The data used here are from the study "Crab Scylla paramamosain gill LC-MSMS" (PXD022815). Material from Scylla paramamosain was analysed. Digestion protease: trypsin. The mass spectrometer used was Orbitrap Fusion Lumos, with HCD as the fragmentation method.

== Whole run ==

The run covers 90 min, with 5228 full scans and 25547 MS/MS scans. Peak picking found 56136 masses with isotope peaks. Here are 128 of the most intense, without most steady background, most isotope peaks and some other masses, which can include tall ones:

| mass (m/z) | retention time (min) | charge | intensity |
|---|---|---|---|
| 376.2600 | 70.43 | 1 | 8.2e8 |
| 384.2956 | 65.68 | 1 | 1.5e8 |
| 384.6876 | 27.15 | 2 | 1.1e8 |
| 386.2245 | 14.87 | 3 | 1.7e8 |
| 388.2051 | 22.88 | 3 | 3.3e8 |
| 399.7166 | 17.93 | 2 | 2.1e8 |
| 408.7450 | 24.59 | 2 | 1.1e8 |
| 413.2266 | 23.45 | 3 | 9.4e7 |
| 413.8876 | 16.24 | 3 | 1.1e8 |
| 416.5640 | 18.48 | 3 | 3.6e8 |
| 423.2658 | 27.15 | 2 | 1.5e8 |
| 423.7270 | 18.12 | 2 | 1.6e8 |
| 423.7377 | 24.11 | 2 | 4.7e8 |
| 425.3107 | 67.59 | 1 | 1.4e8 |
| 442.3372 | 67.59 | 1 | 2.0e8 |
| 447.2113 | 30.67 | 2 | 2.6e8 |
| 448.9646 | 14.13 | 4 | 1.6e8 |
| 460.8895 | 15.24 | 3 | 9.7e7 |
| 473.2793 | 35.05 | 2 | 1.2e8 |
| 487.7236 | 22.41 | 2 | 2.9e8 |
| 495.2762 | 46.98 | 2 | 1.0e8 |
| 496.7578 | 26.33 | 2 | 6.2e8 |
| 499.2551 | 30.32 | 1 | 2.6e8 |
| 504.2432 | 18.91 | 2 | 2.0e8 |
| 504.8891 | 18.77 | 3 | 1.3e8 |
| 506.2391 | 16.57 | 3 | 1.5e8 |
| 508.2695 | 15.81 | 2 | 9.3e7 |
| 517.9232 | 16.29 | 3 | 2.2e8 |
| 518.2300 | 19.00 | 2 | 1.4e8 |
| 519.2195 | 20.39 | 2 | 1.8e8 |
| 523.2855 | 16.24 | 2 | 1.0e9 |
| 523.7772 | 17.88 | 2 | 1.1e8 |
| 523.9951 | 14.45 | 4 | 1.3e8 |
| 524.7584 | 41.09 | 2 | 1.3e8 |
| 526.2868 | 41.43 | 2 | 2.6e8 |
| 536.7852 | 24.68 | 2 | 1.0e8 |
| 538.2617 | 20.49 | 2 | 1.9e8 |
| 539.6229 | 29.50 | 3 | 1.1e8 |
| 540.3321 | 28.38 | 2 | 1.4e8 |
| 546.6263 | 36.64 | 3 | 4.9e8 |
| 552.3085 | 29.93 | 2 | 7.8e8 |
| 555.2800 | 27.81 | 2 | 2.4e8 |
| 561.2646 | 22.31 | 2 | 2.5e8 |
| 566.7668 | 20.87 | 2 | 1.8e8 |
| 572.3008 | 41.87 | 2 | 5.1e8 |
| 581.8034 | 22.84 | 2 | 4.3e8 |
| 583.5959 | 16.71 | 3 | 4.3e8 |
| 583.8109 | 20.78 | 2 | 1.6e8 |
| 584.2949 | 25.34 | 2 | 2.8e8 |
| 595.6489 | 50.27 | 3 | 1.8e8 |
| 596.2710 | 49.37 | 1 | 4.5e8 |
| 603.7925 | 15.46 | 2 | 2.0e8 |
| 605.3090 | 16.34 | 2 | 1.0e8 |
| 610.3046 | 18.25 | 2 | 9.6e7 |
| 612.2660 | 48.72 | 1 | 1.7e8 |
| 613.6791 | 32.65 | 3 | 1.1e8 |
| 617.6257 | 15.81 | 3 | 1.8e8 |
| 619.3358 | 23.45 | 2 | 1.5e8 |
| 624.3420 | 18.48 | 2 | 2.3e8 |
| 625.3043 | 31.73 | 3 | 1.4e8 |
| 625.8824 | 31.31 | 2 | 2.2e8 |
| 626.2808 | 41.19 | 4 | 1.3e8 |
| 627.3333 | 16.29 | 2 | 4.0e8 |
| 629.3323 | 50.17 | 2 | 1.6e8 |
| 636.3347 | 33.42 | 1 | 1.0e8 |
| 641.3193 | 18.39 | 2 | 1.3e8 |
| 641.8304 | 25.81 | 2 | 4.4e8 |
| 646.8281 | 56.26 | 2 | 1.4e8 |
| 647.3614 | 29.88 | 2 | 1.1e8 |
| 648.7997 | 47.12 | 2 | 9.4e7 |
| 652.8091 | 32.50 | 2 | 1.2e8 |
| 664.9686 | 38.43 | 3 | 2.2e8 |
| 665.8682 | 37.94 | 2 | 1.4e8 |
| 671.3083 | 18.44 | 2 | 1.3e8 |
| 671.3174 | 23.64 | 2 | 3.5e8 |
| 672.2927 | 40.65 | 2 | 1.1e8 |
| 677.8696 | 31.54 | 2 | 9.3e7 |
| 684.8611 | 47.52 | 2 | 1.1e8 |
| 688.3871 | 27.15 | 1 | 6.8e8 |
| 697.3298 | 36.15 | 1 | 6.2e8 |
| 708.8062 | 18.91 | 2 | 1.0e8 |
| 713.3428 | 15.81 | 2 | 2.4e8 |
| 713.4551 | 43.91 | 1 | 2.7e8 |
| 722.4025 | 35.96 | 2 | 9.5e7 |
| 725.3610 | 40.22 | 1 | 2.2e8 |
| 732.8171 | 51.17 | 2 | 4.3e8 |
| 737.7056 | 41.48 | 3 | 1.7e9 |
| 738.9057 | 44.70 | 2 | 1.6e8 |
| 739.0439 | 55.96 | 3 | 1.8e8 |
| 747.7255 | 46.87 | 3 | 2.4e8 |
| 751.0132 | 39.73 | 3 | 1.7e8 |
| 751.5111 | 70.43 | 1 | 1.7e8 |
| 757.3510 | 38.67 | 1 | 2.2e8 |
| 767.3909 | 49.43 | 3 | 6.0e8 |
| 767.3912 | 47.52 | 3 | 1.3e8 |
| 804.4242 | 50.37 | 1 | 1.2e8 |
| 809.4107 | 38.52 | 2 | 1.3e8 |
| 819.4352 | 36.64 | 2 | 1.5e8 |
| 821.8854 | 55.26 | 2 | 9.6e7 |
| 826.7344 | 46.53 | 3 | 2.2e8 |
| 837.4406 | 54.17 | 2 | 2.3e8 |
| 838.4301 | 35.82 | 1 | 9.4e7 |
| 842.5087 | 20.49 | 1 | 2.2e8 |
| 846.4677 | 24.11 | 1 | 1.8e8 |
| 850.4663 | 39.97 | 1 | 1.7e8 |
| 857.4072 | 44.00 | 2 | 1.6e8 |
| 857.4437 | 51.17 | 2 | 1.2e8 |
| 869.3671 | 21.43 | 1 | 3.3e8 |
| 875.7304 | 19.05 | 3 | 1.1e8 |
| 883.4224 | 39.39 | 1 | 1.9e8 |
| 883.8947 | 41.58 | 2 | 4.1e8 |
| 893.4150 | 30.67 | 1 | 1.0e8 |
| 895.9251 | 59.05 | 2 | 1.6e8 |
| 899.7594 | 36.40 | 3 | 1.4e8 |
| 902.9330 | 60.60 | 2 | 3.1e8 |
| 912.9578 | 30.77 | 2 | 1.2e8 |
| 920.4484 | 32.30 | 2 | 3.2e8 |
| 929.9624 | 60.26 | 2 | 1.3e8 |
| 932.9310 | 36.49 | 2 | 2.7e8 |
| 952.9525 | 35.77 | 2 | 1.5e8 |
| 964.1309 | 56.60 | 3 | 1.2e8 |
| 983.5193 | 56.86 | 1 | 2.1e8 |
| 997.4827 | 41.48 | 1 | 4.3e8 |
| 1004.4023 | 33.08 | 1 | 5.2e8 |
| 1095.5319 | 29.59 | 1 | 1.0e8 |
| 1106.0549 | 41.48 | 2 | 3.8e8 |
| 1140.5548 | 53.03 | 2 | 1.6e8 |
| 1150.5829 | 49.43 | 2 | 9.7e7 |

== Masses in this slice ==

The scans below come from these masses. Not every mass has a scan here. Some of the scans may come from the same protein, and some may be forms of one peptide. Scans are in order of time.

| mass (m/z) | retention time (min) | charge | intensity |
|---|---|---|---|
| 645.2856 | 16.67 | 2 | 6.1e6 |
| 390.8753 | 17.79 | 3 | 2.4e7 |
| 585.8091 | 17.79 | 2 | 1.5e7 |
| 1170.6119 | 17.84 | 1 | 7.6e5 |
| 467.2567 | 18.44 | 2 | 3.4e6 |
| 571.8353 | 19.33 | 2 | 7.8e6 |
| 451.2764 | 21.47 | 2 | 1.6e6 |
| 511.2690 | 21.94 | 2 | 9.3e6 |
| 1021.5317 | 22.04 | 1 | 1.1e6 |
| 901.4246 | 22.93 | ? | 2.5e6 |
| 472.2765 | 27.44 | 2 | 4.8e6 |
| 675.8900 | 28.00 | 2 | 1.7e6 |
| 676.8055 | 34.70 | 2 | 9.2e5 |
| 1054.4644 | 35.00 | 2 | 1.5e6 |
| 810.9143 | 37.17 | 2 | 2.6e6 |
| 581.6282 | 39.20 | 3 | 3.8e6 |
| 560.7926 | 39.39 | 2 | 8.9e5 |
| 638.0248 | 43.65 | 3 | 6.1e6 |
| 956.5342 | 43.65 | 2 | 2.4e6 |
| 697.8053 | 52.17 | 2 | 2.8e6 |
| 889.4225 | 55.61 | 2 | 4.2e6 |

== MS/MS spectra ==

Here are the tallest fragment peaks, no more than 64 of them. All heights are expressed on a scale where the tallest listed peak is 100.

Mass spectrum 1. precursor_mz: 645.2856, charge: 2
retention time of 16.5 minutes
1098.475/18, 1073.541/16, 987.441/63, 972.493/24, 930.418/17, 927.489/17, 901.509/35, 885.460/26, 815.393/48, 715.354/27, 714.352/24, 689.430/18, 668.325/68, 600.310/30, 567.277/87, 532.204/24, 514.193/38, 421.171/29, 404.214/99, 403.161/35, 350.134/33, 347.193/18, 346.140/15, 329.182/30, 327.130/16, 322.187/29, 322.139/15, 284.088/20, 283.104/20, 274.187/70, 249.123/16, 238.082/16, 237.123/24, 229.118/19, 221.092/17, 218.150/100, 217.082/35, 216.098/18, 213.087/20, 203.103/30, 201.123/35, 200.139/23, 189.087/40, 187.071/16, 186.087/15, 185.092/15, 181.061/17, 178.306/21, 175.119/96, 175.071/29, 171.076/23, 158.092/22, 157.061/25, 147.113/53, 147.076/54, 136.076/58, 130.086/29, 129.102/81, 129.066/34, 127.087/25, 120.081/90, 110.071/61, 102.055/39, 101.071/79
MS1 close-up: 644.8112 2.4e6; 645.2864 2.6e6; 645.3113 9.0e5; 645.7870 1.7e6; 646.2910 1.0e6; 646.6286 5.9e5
First choice: SSQGDFTYGEAK (99%)
Assigned peaks:
218.150  y2
404.214  y4
120.081  immonium F
567.277  y5
129.102  y1-H2O
101.071  immonium Q
668.325  y6
987.441  y9
136.076  immonium Y
147.076  a2
147.113  y1
815.393  y7
102.055  immonium E
201.123  y2-NH3
350.134  internal-YGE
329.182  y3-H2O
421.171  internal-GDFT
175.071  b2
130.086  y1-NH3
157.061  b2-H2O
200.139  y2-H2O
158.092  internal-QG-CO
216.098  internal-SQ
347.193  y3
1098.475  y10-NH3
221.092  internal-YG
930.418  y8
249.123  internal-FT
187.071  internal-GE
322.139  internal-TYG
186.087  internal-QG

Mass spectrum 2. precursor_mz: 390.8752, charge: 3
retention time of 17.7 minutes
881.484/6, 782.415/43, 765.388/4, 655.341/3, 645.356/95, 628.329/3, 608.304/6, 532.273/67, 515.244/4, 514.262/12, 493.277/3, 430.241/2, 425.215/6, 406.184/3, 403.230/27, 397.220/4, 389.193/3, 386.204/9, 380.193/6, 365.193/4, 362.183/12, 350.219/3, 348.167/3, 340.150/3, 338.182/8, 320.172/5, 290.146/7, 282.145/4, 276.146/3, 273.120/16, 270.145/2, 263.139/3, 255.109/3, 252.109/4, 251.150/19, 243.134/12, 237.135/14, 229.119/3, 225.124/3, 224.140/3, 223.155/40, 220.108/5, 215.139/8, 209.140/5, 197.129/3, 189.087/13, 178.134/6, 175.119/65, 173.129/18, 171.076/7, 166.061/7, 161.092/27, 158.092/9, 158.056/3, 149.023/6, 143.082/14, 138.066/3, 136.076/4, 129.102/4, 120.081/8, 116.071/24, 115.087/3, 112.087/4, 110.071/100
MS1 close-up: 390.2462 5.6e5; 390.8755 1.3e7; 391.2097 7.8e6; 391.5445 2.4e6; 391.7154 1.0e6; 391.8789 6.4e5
First choice: TSTVHIELDR (99%)
Assigned peaks:
110.071  immonium H
645.356  y5
532.273  y4
175.119  y1
782.415  y6
223.155  internal-HI-CO
161.092  a2
403.230  y3
251.150  internal-HI
273.120  y2-NH3
237.135  internal-VH
189.087  b2
243.134  internal-IE
362.183  internal-HIE-H2O
514.262  y4-H2O
158.092  y1-NH3
386.204  y3-NH3
338.182  internal-TVH
215.139  internal-IE-CO
171.076  b2-H2O
290.146  y2
425.215  internal-STVH
380.193  internal-HIE
209.140  internal-VH-CO
320.172  internal-TVH-H2O
515.244  y4-NH3
112.087  immonium R-NH3
765.388  y6-NH3
628.329  y5-NH3
225.124  internal-IE-H2O
350.219  internal-VHI
493.277  internal-HIEL
229.119  internal-LD

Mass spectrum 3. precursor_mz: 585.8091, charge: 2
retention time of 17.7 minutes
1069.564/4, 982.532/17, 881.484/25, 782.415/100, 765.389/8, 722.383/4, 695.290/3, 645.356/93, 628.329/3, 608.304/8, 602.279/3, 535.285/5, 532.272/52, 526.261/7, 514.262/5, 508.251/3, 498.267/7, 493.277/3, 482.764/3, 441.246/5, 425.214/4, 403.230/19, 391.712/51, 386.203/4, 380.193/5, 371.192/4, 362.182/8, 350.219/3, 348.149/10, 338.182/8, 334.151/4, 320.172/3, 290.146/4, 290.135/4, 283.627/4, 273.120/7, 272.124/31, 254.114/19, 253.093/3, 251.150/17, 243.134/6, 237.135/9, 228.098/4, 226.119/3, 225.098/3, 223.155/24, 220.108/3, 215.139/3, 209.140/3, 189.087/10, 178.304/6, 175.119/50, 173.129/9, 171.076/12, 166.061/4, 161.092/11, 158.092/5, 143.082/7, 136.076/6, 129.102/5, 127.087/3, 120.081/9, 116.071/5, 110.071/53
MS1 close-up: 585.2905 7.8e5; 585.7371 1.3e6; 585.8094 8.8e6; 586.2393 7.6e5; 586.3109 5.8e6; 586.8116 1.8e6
Same neutral mass as scan 2, in a different charge state and at about the same time. Recurring here: scan 2's b2, y1, y2, y3, y4, y5 and y6.
First choice: TSTVHIELDR (99%)
Assigned peaks:
782.415  y6
645.356  y5
110.071  immonium H
532.272  y4
391.712  y6^2
175.119  y1
272.124  b3-H2O
223.155  internal-HI-CO
403.230  y3
251.150  internal-HI
982.532  y8
171.076  b2-H2O
161.092  a2
189.087  b2
237.135  internal-VH
338.182  internal-TVH
765.389  y6-NH3
362.182  internal-HIE-H2O
526.261  b5
273.120  y2-NH3
498.267  a5
243.134  internal-IE
380.193  internal-HIE
514.262  y4-H2O
158.092  y1-NH3
535.285  y9^2
371.192  b4-H2O
386.203  y3-NH3
1069.564  y9
290.146  y2
290.135  b3
425.214  internal-STVH
215.139  internal-IE-CO
493.277  internal-HIEL
209.140  internal-VH-CO
628.329  y5-NH3
320.172  internal-TVH-H2O
508.251  b5-H2O
350.219  internal-VHI
482.764  y8-H2O^2

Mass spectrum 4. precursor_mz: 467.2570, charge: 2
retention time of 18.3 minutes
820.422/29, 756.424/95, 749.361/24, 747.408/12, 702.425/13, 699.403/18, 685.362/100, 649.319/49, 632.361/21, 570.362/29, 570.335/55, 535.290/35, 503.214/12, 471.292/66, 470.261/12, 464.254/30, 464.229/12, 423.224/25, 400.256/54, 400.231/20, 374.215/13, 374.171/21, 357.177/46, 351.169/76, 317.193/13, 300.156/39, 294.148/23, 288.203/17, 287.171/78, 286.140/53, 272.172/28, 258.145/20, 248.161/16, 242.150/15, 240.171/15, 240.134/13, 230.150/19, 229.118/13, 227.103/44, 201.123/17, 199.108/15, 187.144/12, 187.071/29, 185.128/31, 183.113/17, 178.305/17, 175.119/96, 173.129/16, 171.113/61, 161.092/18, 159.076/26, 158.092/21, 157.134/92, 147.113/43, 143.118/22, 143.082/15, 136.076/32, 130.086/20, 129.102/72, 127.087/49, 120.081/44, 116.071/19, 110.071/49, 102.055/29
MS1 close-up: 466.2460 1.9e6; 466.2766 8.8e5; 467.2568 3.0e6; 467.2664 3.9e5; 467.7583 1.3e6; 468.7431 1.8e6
First choice: IGEVAIGM(+15.99)K (99%)
Assigned peaks:
756.424  y8-CH4SO
287.171  y3-CH4SO
351.169  y3
129.102  y1-H2O
471.292  y5-CH4SO
171.113  b2
400.256  y4-CH4SO
147.113  y1
300.156  b3
535.290  y5
464.254  y4
102.055  immonium E
570.362  y6-CH4SO
820.422  y8
294.148  y2
143.118  a2
130.086  y1-NH3
230.150  y2-CH4SO
699.403  y7-CH4SO
470.261  b5

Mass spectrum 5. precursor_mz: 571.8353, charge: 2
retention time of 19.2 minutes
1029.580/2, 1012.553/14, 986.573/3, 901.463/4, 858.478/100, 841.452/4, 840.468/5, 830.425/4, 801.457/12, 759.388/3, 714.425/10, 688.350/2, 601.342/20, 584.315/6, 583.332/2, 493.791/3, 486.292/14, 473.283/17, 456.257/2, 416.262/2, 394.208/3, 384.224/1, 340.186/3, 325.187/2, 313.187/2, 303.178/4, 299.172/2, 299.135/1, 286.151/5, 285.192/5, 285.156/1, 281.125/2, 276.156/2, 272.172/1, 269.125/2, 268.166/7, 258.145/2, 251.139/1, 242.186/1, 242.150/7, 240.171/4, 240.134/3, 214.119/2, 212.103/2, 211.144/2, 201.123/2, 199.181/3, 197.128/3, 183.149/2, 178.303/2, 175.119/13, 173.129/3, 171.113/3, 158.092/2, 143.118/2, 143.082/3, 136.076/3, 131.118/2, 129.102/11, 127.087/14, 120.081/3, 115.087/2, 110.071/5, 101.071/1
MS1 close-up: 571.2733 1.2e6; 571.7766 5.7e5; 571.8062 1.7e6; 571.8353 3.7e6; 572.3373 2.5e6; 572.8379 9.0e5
First choice: LK(+43.01)GSIQGIQR (80%); or (+43.01)-LKGSIQGIQR (10%)
The doubt is over which residue is modified.
Assigned peaks (first sequence):
858.478  y8
601.342  y5
473.283  y4
1012.553  y9-NH3
175.119  y1
801.457  y7
714.425  y6
242.150  internal-IQ
268.166  b2-NH3
584.315  y5-NH3
840.468  y8-H2O
286.151  y2-NH3
285.192  b2
841.452  y8-NH3
303.178  y2
240.134  internal-GSI-H2O
171.113  internal-GI
173.129  internal-SI-CO
325.187  b3-NH3
299.172  internal-IQG
258.145  internal-GSI
456.257  y4-NH3
143.118  internal-GI-CO
1029.580  y9
416.262  y3
158.092  y1-NH3
201.123  internal-SI
101.071  immonium Q

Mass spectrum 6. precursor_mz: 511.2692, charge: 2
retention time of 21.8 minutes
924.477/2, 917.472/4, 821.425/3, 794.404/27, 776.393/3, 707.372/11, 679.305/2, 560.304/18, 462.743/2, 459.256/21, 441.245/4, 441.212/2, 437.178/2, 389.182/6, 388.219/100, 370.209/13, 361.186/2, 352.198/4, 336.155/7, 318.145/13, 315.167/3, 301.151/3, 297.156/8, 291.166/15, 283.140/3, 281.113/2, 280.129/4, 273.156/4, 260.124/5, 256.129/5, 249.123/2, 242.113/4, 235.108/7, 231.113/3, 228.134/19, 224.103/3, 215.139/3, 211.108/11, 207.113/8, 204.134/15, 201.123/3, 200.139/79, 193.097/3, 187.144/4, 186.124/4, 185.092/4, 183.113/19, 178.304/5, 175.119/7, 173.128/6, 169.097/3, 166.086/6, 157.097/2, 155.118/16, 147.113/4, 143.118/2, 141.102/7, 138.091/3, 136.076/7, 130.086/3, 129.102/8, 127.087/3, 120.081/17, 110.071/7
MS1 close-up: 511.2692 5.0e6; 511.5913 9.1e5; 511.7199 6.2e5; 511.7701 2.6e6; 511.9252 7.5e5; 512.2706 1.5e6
First choice: NLSFTAPSGK (99%)
Assigned peaks:
388.219  y4
200.139  a2
794.404  y8
459.256  y5
183.113  internal-LS-H2O
228.134  b2
560.304  y6
120.081  immonium F
291.166  y3
204.134  y2
318.145  internal-SFT-H2O
370.209  y4-H2O
707.372  y7
211.108  b2-NH3
207.113  internal-SF-CO
129.102  y1-H2O
297.156  b3-H2O
336.155  internal-SFT
141.102  internal-AP-CO
235.108  internal-SF
173.128  internal-LS-CO
256.129  internal-APS
185.092  internal-PS
441.245  y5-H2O
147.113  y1
273.156  y3-H2O
186.124  y2-H2O
242.113  internal-PSG
315.167  b3
224.103  internal-PSG-H2O
776.393  y8-H2O
231.113  internal-FT-H2O
201.123  internal-LS
130.086  y1-NH3
169.097  internal-AP
157.097  internal-PS-CO
249.123  internal-FT

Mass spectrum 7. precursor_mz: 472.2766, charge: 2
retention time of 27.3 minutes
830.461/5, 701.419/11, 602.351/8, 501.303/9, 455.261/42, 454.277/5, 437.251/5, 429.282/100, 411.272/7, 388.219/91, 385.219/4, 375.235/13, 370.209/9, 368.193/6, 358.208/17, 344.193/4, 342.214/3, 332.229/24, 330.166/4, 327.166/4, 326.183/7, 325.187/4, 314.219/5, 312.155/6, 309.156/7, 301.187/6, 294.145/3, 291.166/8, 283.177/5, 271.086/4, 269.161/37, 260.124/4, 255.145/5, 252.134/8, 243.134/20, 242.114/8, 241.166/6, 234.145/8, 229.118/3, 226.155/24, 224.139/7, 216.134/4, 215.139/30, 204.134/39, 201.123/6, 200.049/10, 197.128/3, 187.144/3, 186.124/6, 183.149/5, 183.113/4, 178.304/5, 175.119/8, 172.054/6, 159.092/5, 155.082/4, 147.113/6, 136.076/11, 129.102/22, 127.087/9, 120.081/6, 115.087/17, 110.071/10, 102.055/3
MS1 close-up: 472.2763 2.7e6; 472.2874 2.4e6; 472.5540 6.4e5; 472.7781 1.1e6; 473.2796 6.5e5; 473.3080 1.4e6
First choice: IEVTLPGSK (99%)
Assigned peaks:
388.219  y4
215.139  a2
129.102  y1-H2O
243.134  b2
701.419  y7
370.209  y4-H2O
501.303  y5
291.166  y3
242.114  internal-PGS
234.145  y2
602.351  y6
312.155  internal-EVT-H2O
147.113  y1
830.461  y8
330.166  internal-EVT
216.134  y2-H2O
102.055  immonium E

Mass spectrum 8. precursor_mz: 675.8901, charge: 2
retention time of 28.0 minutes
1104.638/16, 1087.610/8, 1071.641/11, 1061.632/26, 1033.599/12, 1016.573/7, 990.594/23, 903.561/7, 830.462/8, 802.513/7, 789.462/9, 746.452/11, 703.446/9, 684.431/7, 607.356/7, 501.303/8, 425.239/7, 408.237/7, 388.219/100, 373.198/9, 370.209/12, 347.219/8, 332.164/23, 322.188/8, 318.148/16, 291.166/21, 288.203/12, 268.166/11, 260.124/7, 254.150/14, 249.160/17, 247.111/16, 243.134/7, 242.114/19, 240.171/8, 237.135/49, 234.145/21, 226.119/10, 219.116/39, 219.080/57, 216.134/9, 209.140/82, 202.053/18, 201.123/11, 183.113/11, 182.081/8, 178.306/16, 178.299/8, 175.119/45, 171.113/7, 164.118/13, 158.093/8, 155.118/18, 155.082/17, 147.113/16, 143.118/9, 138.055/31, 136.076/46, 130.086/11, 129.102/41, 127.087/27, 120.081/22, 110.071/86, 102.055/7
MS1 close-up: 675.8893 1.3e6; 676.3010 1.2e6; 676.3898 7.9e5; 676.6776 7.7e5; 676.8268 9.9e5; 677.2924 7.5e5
Against scan 7, the neutral mass is about 407.23 Da heavier. Shared peaks include scan 7's y1, y2, y3, y4, y5 and y8.
First choice: HVK(+43.01)IEVTLPGSK (90%)
Assigned peaks:
388.219  y4
110.071  immonium H
209.140  a2
237.135  b2
129.102  y1-H2O
291.166  y3
234.145  y2
242.114  internal-PGS
147.113  y1
370.209  y4-H2O
130.086  y1-NH3
268.166  internal-LPG
216.134  y2-H2O
830.462  y8
501.303  y5
102.055  immonium E
408.237  b3
607.356  y11^2

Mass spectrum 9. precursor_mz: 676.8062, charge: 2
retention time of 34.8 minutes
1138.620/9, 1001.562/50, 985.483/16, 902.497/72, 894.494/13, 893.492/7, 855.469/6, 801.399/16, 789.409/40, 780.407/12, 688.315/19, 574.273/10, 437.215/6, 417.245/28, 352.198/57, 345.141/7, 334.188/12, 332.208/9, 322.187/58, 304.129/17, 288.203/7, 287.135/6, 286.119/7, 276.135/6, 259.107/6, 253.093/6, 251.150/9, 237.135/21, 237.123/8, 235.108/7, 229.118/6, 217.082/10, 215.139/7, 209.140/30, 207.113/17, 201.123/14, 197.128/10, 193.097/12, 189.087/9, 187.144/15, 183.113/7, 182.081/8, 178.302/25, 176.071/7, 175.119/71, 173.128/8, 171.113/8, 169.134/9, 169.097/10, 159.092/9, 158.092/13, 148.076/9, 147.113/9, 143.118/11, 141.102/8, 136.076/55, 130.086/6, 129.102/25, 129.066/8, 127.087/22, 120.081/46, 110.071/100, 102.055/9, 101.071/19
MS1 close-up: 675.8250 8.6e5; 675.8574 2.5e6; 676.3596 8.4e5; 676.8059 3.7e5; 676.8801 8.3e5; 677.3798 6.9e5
First choice: (+27.99)-FQM(+15.99)TLNHDFR (90%)
Assigned peaks:
110.071  immonium H
175.119  y1
322.187  y2
120.081  immonium F
101.071  immonium Q
688.315  y5
304.129  b2
985.483  y8-CH4SO
801.399  y6
158.092  y1-NH3
574.273  y4
148.076  a1
286.119  b2-H2O
176.071  b1
276.135  a2
437.215  y3

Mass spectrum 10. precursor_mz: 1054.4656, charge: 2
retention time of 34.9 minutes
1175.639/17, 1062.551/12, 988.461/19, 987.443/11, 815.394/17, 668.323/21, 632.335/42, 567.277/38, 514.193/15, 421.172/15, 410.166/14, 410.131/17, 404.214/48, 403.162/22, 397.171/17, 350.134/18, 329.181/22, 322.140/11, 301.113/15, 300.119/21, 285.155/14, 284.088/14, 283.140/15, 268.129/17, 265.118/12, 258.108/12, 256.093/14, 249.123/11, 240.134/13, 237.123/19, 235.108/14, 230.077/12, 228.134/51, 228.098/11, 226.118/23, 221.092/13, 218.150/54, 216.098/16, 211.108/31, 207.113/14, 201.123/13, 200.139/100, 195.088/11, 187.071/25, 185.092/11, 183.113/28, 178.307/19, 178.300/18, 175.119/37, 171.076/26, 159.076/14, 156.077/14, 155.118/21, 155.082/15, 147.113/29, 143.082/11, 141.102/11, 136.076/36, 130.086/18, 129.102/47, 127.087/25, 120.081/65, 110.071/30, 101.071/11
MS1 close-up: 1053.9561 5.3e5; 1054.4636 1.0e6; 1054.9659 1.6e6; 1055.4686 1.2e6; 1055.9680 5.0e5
Against scan 1, this peptide measures about 818.36 Da heavier. Shared peaks include scan 1's y1, y2, y4, y5, y6, y7 and y9.
First choice: NLGNDGTFSSQGDFTYGEAK (90%)
Assigned peaks:
200.139  a2
120.081  immonium F
218.150  y2
228.134  b2
404.214  y4
129.102  y1-H2O
567.277  y5
136.076  immonium Y
211.108  b2-NH3
147.113  y1
187.071  internal-GE
329.181  y3-H2O
668.323  y6
237.123  internal-TY-CO
350.134  internal-YGE
130.086  y1-NH3
268.129  b3-NH3
815.394  y7
216.098  internal-SQ
301.113  internal-QGD
421.172  internal-DGTF
159.076  internal-GT
285.155  b3
207.113  internal-FS-CO
235.108  internal-FS
221.092  internal-YG
201.123  y2-NH3
258.108  internal-GEA
265.118  internal-TY
230.077  internal-ND
322.140  internal-FSS
249.123  internal-TF
987.443  y9
101.071  immonium Q

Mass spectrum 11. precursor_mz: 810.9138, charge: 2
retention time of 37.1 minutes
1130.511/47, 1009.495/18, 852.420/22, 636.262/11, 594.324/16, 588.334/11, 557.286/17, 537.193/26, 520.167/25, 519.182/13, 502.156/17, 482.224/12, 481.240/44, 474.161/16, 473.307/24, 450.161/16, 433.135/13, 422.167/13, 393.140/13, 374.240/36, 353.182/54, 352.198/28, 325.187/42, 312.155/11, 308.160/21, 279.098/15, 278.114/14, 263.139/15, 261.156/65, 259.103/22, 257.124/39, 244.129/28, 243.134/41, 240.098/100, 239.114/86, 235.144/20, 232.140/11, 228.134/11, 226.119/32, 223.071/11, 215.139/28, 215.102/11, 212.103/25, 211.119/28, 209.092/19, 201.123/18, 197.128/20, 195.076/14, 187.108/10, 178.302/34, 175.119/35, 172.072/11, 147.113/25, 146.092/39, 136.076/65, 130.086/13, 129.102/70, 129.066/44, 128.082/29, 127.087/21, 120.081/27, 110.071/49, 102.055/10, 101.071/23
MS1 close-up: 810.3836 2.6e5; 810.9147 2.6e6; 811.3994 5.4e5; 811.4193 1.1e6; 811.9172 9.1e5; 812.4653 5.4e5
First choice: QQIELSGNYDVLNK (99%)
Assigned peaks:
240.098  b2-NH3
239.114  b2-H2O
129.102  y1-H2O
136.076  immonium Y
261.156  y2
353.182  b3-NH3
1130.511  b10-H2O
481.240  b4-H2O
243.134  internal-IE
257.124  b2
374.240  y3
215.139  internal-IE-CO
352.198  b3-H2O
244.129  y2-NH3
147.113  y1
473.307  y4
101.071  a1
259.103  internal-SGN
852.420  b8-H2O
201.123  internal-LS
1009.495  y9
594.324  b5-H2O
450.161  internal-GNYD
279.098  internal-YD
278.114  internal-NY
422.167  internal-SGNY
393.140  internal-NYD
130.086  y1-NH3
482.224  b4-NH3
228.134  internal-LN
588.334  y5
172.072  internal-GN
215.102  internal-DV
102.055  immonium E
187.108  internal-DV-CO

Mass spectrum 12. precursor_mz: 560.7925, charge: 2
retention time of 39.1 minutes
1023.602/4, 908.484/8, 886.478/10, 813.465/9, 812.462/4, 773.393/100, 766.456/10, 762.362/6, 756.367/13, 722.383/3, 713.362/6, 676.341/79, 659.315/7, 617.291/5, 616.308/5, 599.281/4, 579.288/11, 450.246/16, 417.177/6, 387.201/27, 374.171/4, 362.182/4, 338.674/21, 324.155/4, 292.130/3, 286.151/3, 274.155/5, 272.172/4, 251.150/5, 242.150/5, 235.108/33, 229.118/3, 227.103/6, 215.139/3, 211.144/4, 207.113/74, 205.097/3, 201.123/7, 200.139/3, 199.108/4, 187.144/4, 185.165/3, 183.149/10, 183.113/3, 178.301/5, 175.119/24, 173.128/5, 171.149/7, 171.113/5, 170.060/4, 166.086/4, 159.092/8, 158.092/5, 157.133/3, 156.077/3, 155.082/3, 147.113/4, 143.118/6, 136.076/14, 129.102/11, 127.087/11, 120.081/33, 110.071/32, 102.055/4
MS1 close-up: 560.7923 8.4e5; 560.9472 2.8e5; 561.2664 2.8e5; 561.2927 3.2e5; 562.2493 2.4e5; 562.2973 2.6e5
First choice: SFLPPEFQR (99%)
Assigned peaks:
773.393  y6
676.341  y5
207.113  a2
120.081  immonium F
235.108  b2
387.201  y6^2
175.119  y1
338.674  y5^2
450.246  y3
756.367  y6-NH3
579.288  y4
886.478  y7
183.149  internal-LP-CO
659.315  y5-NH3
227.103  internal-PE
158.092  y1-NH3
599.281  internal-PPEFQ
199.108  internal-PE-CO
211.144  internal-LP
374.171  internal-PEF
102.055  immonium E
324.155  internal-PPE
286.151  y2-NH3

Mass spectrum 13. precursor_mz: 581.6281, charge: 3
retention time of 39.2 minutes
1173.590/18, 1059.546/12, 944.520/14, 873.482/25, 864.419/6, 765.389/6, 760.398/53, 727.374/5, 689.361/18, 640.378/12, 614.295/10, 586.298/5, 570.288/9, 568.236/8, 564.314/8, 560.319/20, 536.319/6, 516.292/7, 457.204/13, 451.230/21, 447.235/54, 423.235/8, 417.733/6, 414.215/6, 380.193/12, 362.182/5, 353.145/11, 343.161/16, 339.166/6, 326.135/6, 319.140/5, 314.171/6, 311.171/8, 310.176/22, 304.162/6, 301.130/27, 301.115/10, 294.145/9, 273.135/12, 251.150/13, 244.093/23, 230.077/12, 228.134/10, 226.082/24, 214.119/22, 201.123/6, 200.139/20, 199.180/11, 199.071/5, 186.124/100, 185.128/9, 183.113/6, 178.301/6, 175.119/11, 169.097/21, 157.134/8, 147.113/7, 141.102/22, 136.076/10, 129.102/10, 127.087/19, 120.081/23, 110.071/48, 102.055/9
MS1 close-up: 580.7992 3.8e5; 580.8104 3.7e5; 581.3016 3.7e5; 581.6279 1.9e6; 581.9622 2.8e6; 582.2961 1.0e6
First choice: NVENINDALAEIHYK (99%)
Assigned peaks:
186.124  a2
447.235  y3
760.398  y6
110.071  immonium H
301.130  internal-HY
873.482  y7
226.082  internal-EN-H2O
244.093  internal-EN
214.119  b2
310.176  y2
451.230  internal-AEIH
200.139  internal-NI-CO
560.319  y4
1173.590  y10
689.361  y5
343.161  b3
944.520  y8
457.204  b4
251.150  internal-IH
230.077  internal-ND
1059.546  y9
380.193  internal-EIH
273.135  internal-HY-CO
301.115  internal-NDA
136.076  immonium Y
129.102  y1-H2O
228.134  internal-NI
102.055  immonium E
185.128  internal-AL
570.288  b5
157.134  internal-AL-CO
147.113  y1
414.215  internal-IHY
765.389  y13^2
326.135  b3-NH3
314.171  internal-LAE
362.182  internal-EIH-H2O

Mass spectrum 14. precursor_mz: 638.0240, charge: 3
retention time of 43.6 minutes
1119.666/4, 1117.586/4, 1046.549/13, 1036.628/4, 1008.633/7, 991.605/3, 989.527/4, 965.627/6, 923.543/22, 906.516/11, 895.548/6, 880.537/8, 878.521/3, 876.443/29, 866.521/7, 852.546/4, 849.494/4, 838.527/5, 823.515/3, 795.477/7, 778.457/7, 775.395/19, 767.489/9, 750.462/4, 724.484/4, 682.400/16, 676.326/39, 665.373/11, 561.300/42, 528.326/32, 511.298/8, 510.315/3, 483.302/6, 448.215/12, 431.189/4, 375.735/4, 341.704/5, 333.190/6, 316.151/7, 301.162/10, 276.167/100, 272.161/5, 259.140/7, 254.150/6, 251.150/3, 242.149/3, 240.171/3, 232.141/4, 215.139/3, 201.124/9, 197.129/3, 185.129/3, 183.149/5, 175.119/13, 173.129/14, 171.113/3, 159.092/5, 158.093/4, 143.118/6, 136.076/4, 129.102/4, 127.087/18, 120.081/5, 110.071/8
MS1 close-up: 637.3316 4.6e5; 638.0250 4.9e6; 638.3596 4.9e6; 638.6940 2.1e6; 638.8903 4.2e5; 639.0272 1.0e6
First choice: GSRPIK(+43.01)LAGLTVDIGDTR (90%)
Assigned peaks:
276.167  y2
561.300  y5
676.326  y6
876.443  y8
923.543  b9
775.395  y7
682.400  b6
173.129  internal-TV-CO
175.119  y1
1046.549  y10
448.215  y4
906.516  b9-NH3
665.373  b6-NH3
301.162  b3
201.124  internal-TV
767.489  a7
511.298  b5
1008.633  a10
259.140  y2-NH3
795.477  b7
316.151  internal-TVD
866.521  b8
778.457  b7-NH3
254.150  internal-GLT-H2O
143.118  internal-GL-CO
483.302  a5
895.548  a9
333.190  b6-NH3^2
838.527  a8
341.704  b6^2
272.161  internal-GLT
1117.586  y11
849.494  b8-NH3
989.527  y9
1119.666  b11-H2O
431.189  y4-NH3
158.093  y1-NH3
1036.628  b10
215.139  internal-LT
171.113  internal-GL
197.129  internal-LT-H2O
185.129  internal-LA
242.149  internal-LAG

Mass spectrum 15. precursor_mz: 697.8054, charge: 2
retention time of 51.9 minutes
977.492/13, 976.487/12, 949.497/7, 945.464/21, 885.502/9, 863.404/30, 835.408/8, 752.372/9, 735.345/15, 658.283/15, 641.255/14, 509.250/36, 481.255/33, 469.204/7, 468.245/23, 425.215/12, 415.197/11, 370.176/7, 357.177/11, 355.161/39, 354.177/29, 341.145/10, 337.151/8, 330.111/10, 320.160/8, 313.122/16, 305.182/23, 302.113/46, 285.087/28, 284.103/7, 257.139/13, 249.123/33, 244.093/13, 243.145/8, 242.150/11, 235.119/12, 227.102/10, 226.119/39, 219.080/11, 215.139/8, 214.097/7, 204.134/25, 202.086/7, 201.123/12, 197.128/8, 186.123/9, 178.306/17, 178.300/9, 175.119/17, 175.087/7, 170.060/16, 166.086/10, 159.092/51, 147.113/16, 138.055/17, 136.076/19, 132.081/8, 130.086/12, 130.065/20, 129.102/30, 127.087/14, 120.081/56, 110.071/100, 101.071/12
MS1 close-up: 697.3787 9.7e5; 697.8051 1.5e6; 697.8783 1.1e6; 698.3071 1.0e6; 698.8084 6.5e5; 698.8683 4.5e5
First choice: WDIQDPQQAM(+15.99)F (80%)
Assigned peaks:
120.081  immonium F
159.092  immonium W
302.113  b2
249.123  y2-CH4SO
313.122  y2
658.283  b5
641.255  b5-NH3
101.071  immonium Q
415.197  b3
166.086  y1
320.160  y3-CH4SO
284.103  b2-H2O

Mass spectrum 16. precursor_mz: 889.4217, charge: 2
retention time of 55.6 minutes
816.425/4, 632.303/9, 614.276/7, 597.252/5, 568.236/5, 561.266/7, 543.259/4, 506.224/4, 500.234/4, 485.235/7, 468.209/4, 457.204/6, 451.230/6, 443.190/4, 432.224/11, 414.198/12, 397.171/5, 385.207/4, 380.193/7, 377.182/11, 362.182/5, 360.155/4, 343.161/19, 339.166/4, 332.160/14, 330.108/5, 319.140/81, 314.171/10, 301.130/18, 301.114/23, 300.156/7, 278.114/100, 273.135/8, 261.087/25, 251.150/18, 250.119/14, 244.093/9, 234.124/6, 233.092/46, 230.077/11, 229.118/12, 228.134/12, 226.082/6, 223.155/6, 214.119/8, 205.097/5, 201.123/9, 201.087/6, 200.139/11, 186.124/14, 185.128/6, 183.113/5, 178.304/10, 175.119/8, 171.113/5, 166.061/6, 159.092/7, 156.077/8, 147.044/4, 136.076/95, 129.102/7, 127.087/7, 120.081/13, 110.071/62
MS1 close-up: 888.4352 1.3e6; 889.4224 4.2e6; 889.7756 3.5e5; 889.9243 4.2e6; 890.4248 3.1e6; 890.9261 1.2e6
First choice: YNVENINDALAEIHY (99%)
Assigned peaks:
278.114  b2
136.076  immonium Y
319.140  y2
110.071  immonium H
261.087  b2-NH3
301.114  internal-NDA
343.161  internal-NVE
251.150  internal-IH
301.130  y2-H2O
186.124  internal-NV-CO
250.119  a2
414.198  internal-INDA
228.134  internal-NI
229.118  internal-VE
377.182  b3
432.224  y3
230.077  internal-ND
200.139  internal-NI-CO
314.171  internal-LAE
244.093  internal-EN
632.303  y5
201.123  internal-VE-CO
214.119  internal-NV
380.193  internal-EIH
561.266  y4
300.156  internal-DAL
223.155  internal-IH-CO
185.128  internal-AL
226.082  internal-EN-H2O
451.230  internal-AEIH
201.087  internal-AE
457.204  internal-NVEN
362.182  internal-EIH-H2O
385.207  internal-ALAE
506.224  b4
816.425  y7
360.155  b3-NH3
543.259  y4-H2O

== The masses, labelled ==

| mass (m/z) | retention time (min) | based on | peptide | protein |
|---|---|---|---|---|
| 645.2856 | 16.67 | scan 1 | SSQGDFTYGEAK | Discoidal lipoprotein and beta-glucan binding protein (A0A7T1ND56) |
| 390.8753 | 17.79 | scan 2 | TSTVHIELDR | Discoidal lipoprotein and beta-glucan binding protein (A0A7T1ND56) |
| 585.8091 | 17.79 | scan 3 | TSTVHIELDR | Discoidal lipoprotein and beta-glucan binding protein (A0A7T1ND56) |
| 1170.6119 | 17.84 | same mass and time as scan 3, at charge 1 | TSTVHIELDR | Discoidal lipoprotein and beta-glucan binding protein (A0A7T1ND56) |
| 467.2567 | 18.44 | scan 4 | IGEVAIGM(+15.99)K | Discoidal lipoprotein and beta-glucan binding protein (A0A7T1ND56) |
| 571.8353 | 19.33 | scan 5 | LK(+43.01)GSIQGIQR (site uncertain) | Discoidal lipoprotein and beta-glucan binding protein (A0A7T1ND56) |
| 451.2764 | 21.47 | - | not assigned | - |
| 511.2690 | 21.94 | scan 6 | NLSFTAPSGK | Discoidal lipoprotein and beta-glucan binding protein (A0A7T1ND56) |
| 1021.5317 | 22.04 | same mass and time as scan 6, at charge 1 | NLSFTAPSGK | Discoidal lipoprotein and beta-glucan binding protein (A0A7T1ND56) |
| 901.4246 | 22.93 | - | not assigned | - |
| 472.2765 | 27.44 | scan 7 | IEVTLPGSK | Discoidal lipoprotein and beta-glucan binding protein (A0A7T1ND56) |
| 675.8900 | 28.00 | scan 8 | HVK(+43.01)IEVTLPGSK | Discoidal lipoprotein and beta-glucan binding protein (A0A7T1ND56) |
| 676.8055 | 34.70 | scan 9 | (+27.99)-FQM(+15.99)TLNHDFR | Discoidal lipoprotein and beta-glucan binding protein (A0A7T1ND56) |
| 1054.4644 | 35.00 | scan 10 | NLGNDGTFSSQGDFTYGEAK | Discoidal lipoprotein and beta-glucan binding protein (A0A7T1ND56) |
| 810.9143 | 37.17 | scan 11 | QQIELSGNYDVLNK | Discoidal lipoprotein and beta-glucan binding protein (A0A7T1ND56) |
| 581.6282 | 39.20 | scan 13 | NVENINDALAEIHYK | Discoidal lipoprotein and beta-glucan binding protein (A0A7T1ND56) |
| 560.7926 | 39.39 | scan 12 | SFLPPEFQR | Discoidal lipoprotein and beta-glucan binding protein (A0A7T1ND56) |
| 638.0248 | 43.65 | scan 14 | GSRPIK(+43.01)LAGLTVDIGDTR | Discoidal lipoprotein and beta-glucan binding protein (A0A7T1ND56) |
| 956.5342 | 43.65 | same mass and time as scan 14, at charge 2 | GSRPIK(+43.01)LAGLTVDIGDTR | Discoidal lipoprotein and beta-glucan binding protein (A0A7T1ND56) |
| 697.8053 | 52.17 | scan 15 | WDIQDPQQAM(+15.99)F (uncertain) | Discoidal lipoprotein and beta-glucan binding protein (A0A7T1ND56), if the peptide is right |
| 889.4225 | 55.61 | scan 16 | YNVENINDALAEIHY | Discoidal lipoprotein and beta-glucan binding protein (A0A7T1ND56) |

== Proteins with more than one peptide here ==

- Scans 1, 2, 3, 4, 5, 6, 7, 8, 9, 10, 11, 12, 13, 14 and 16: 14 peptides of Discoidal lipoprotein and beta-glucan binding protein (A0A7T1ND56). These scans cover residues 3318-3327, 3333-3344, 3458-3467, 3490-3509, 3539-3552, 3592-3610, 3654-3678, 3862-3871 and 3889-3906 of its 4831 residues. Scan 15 may belong here too.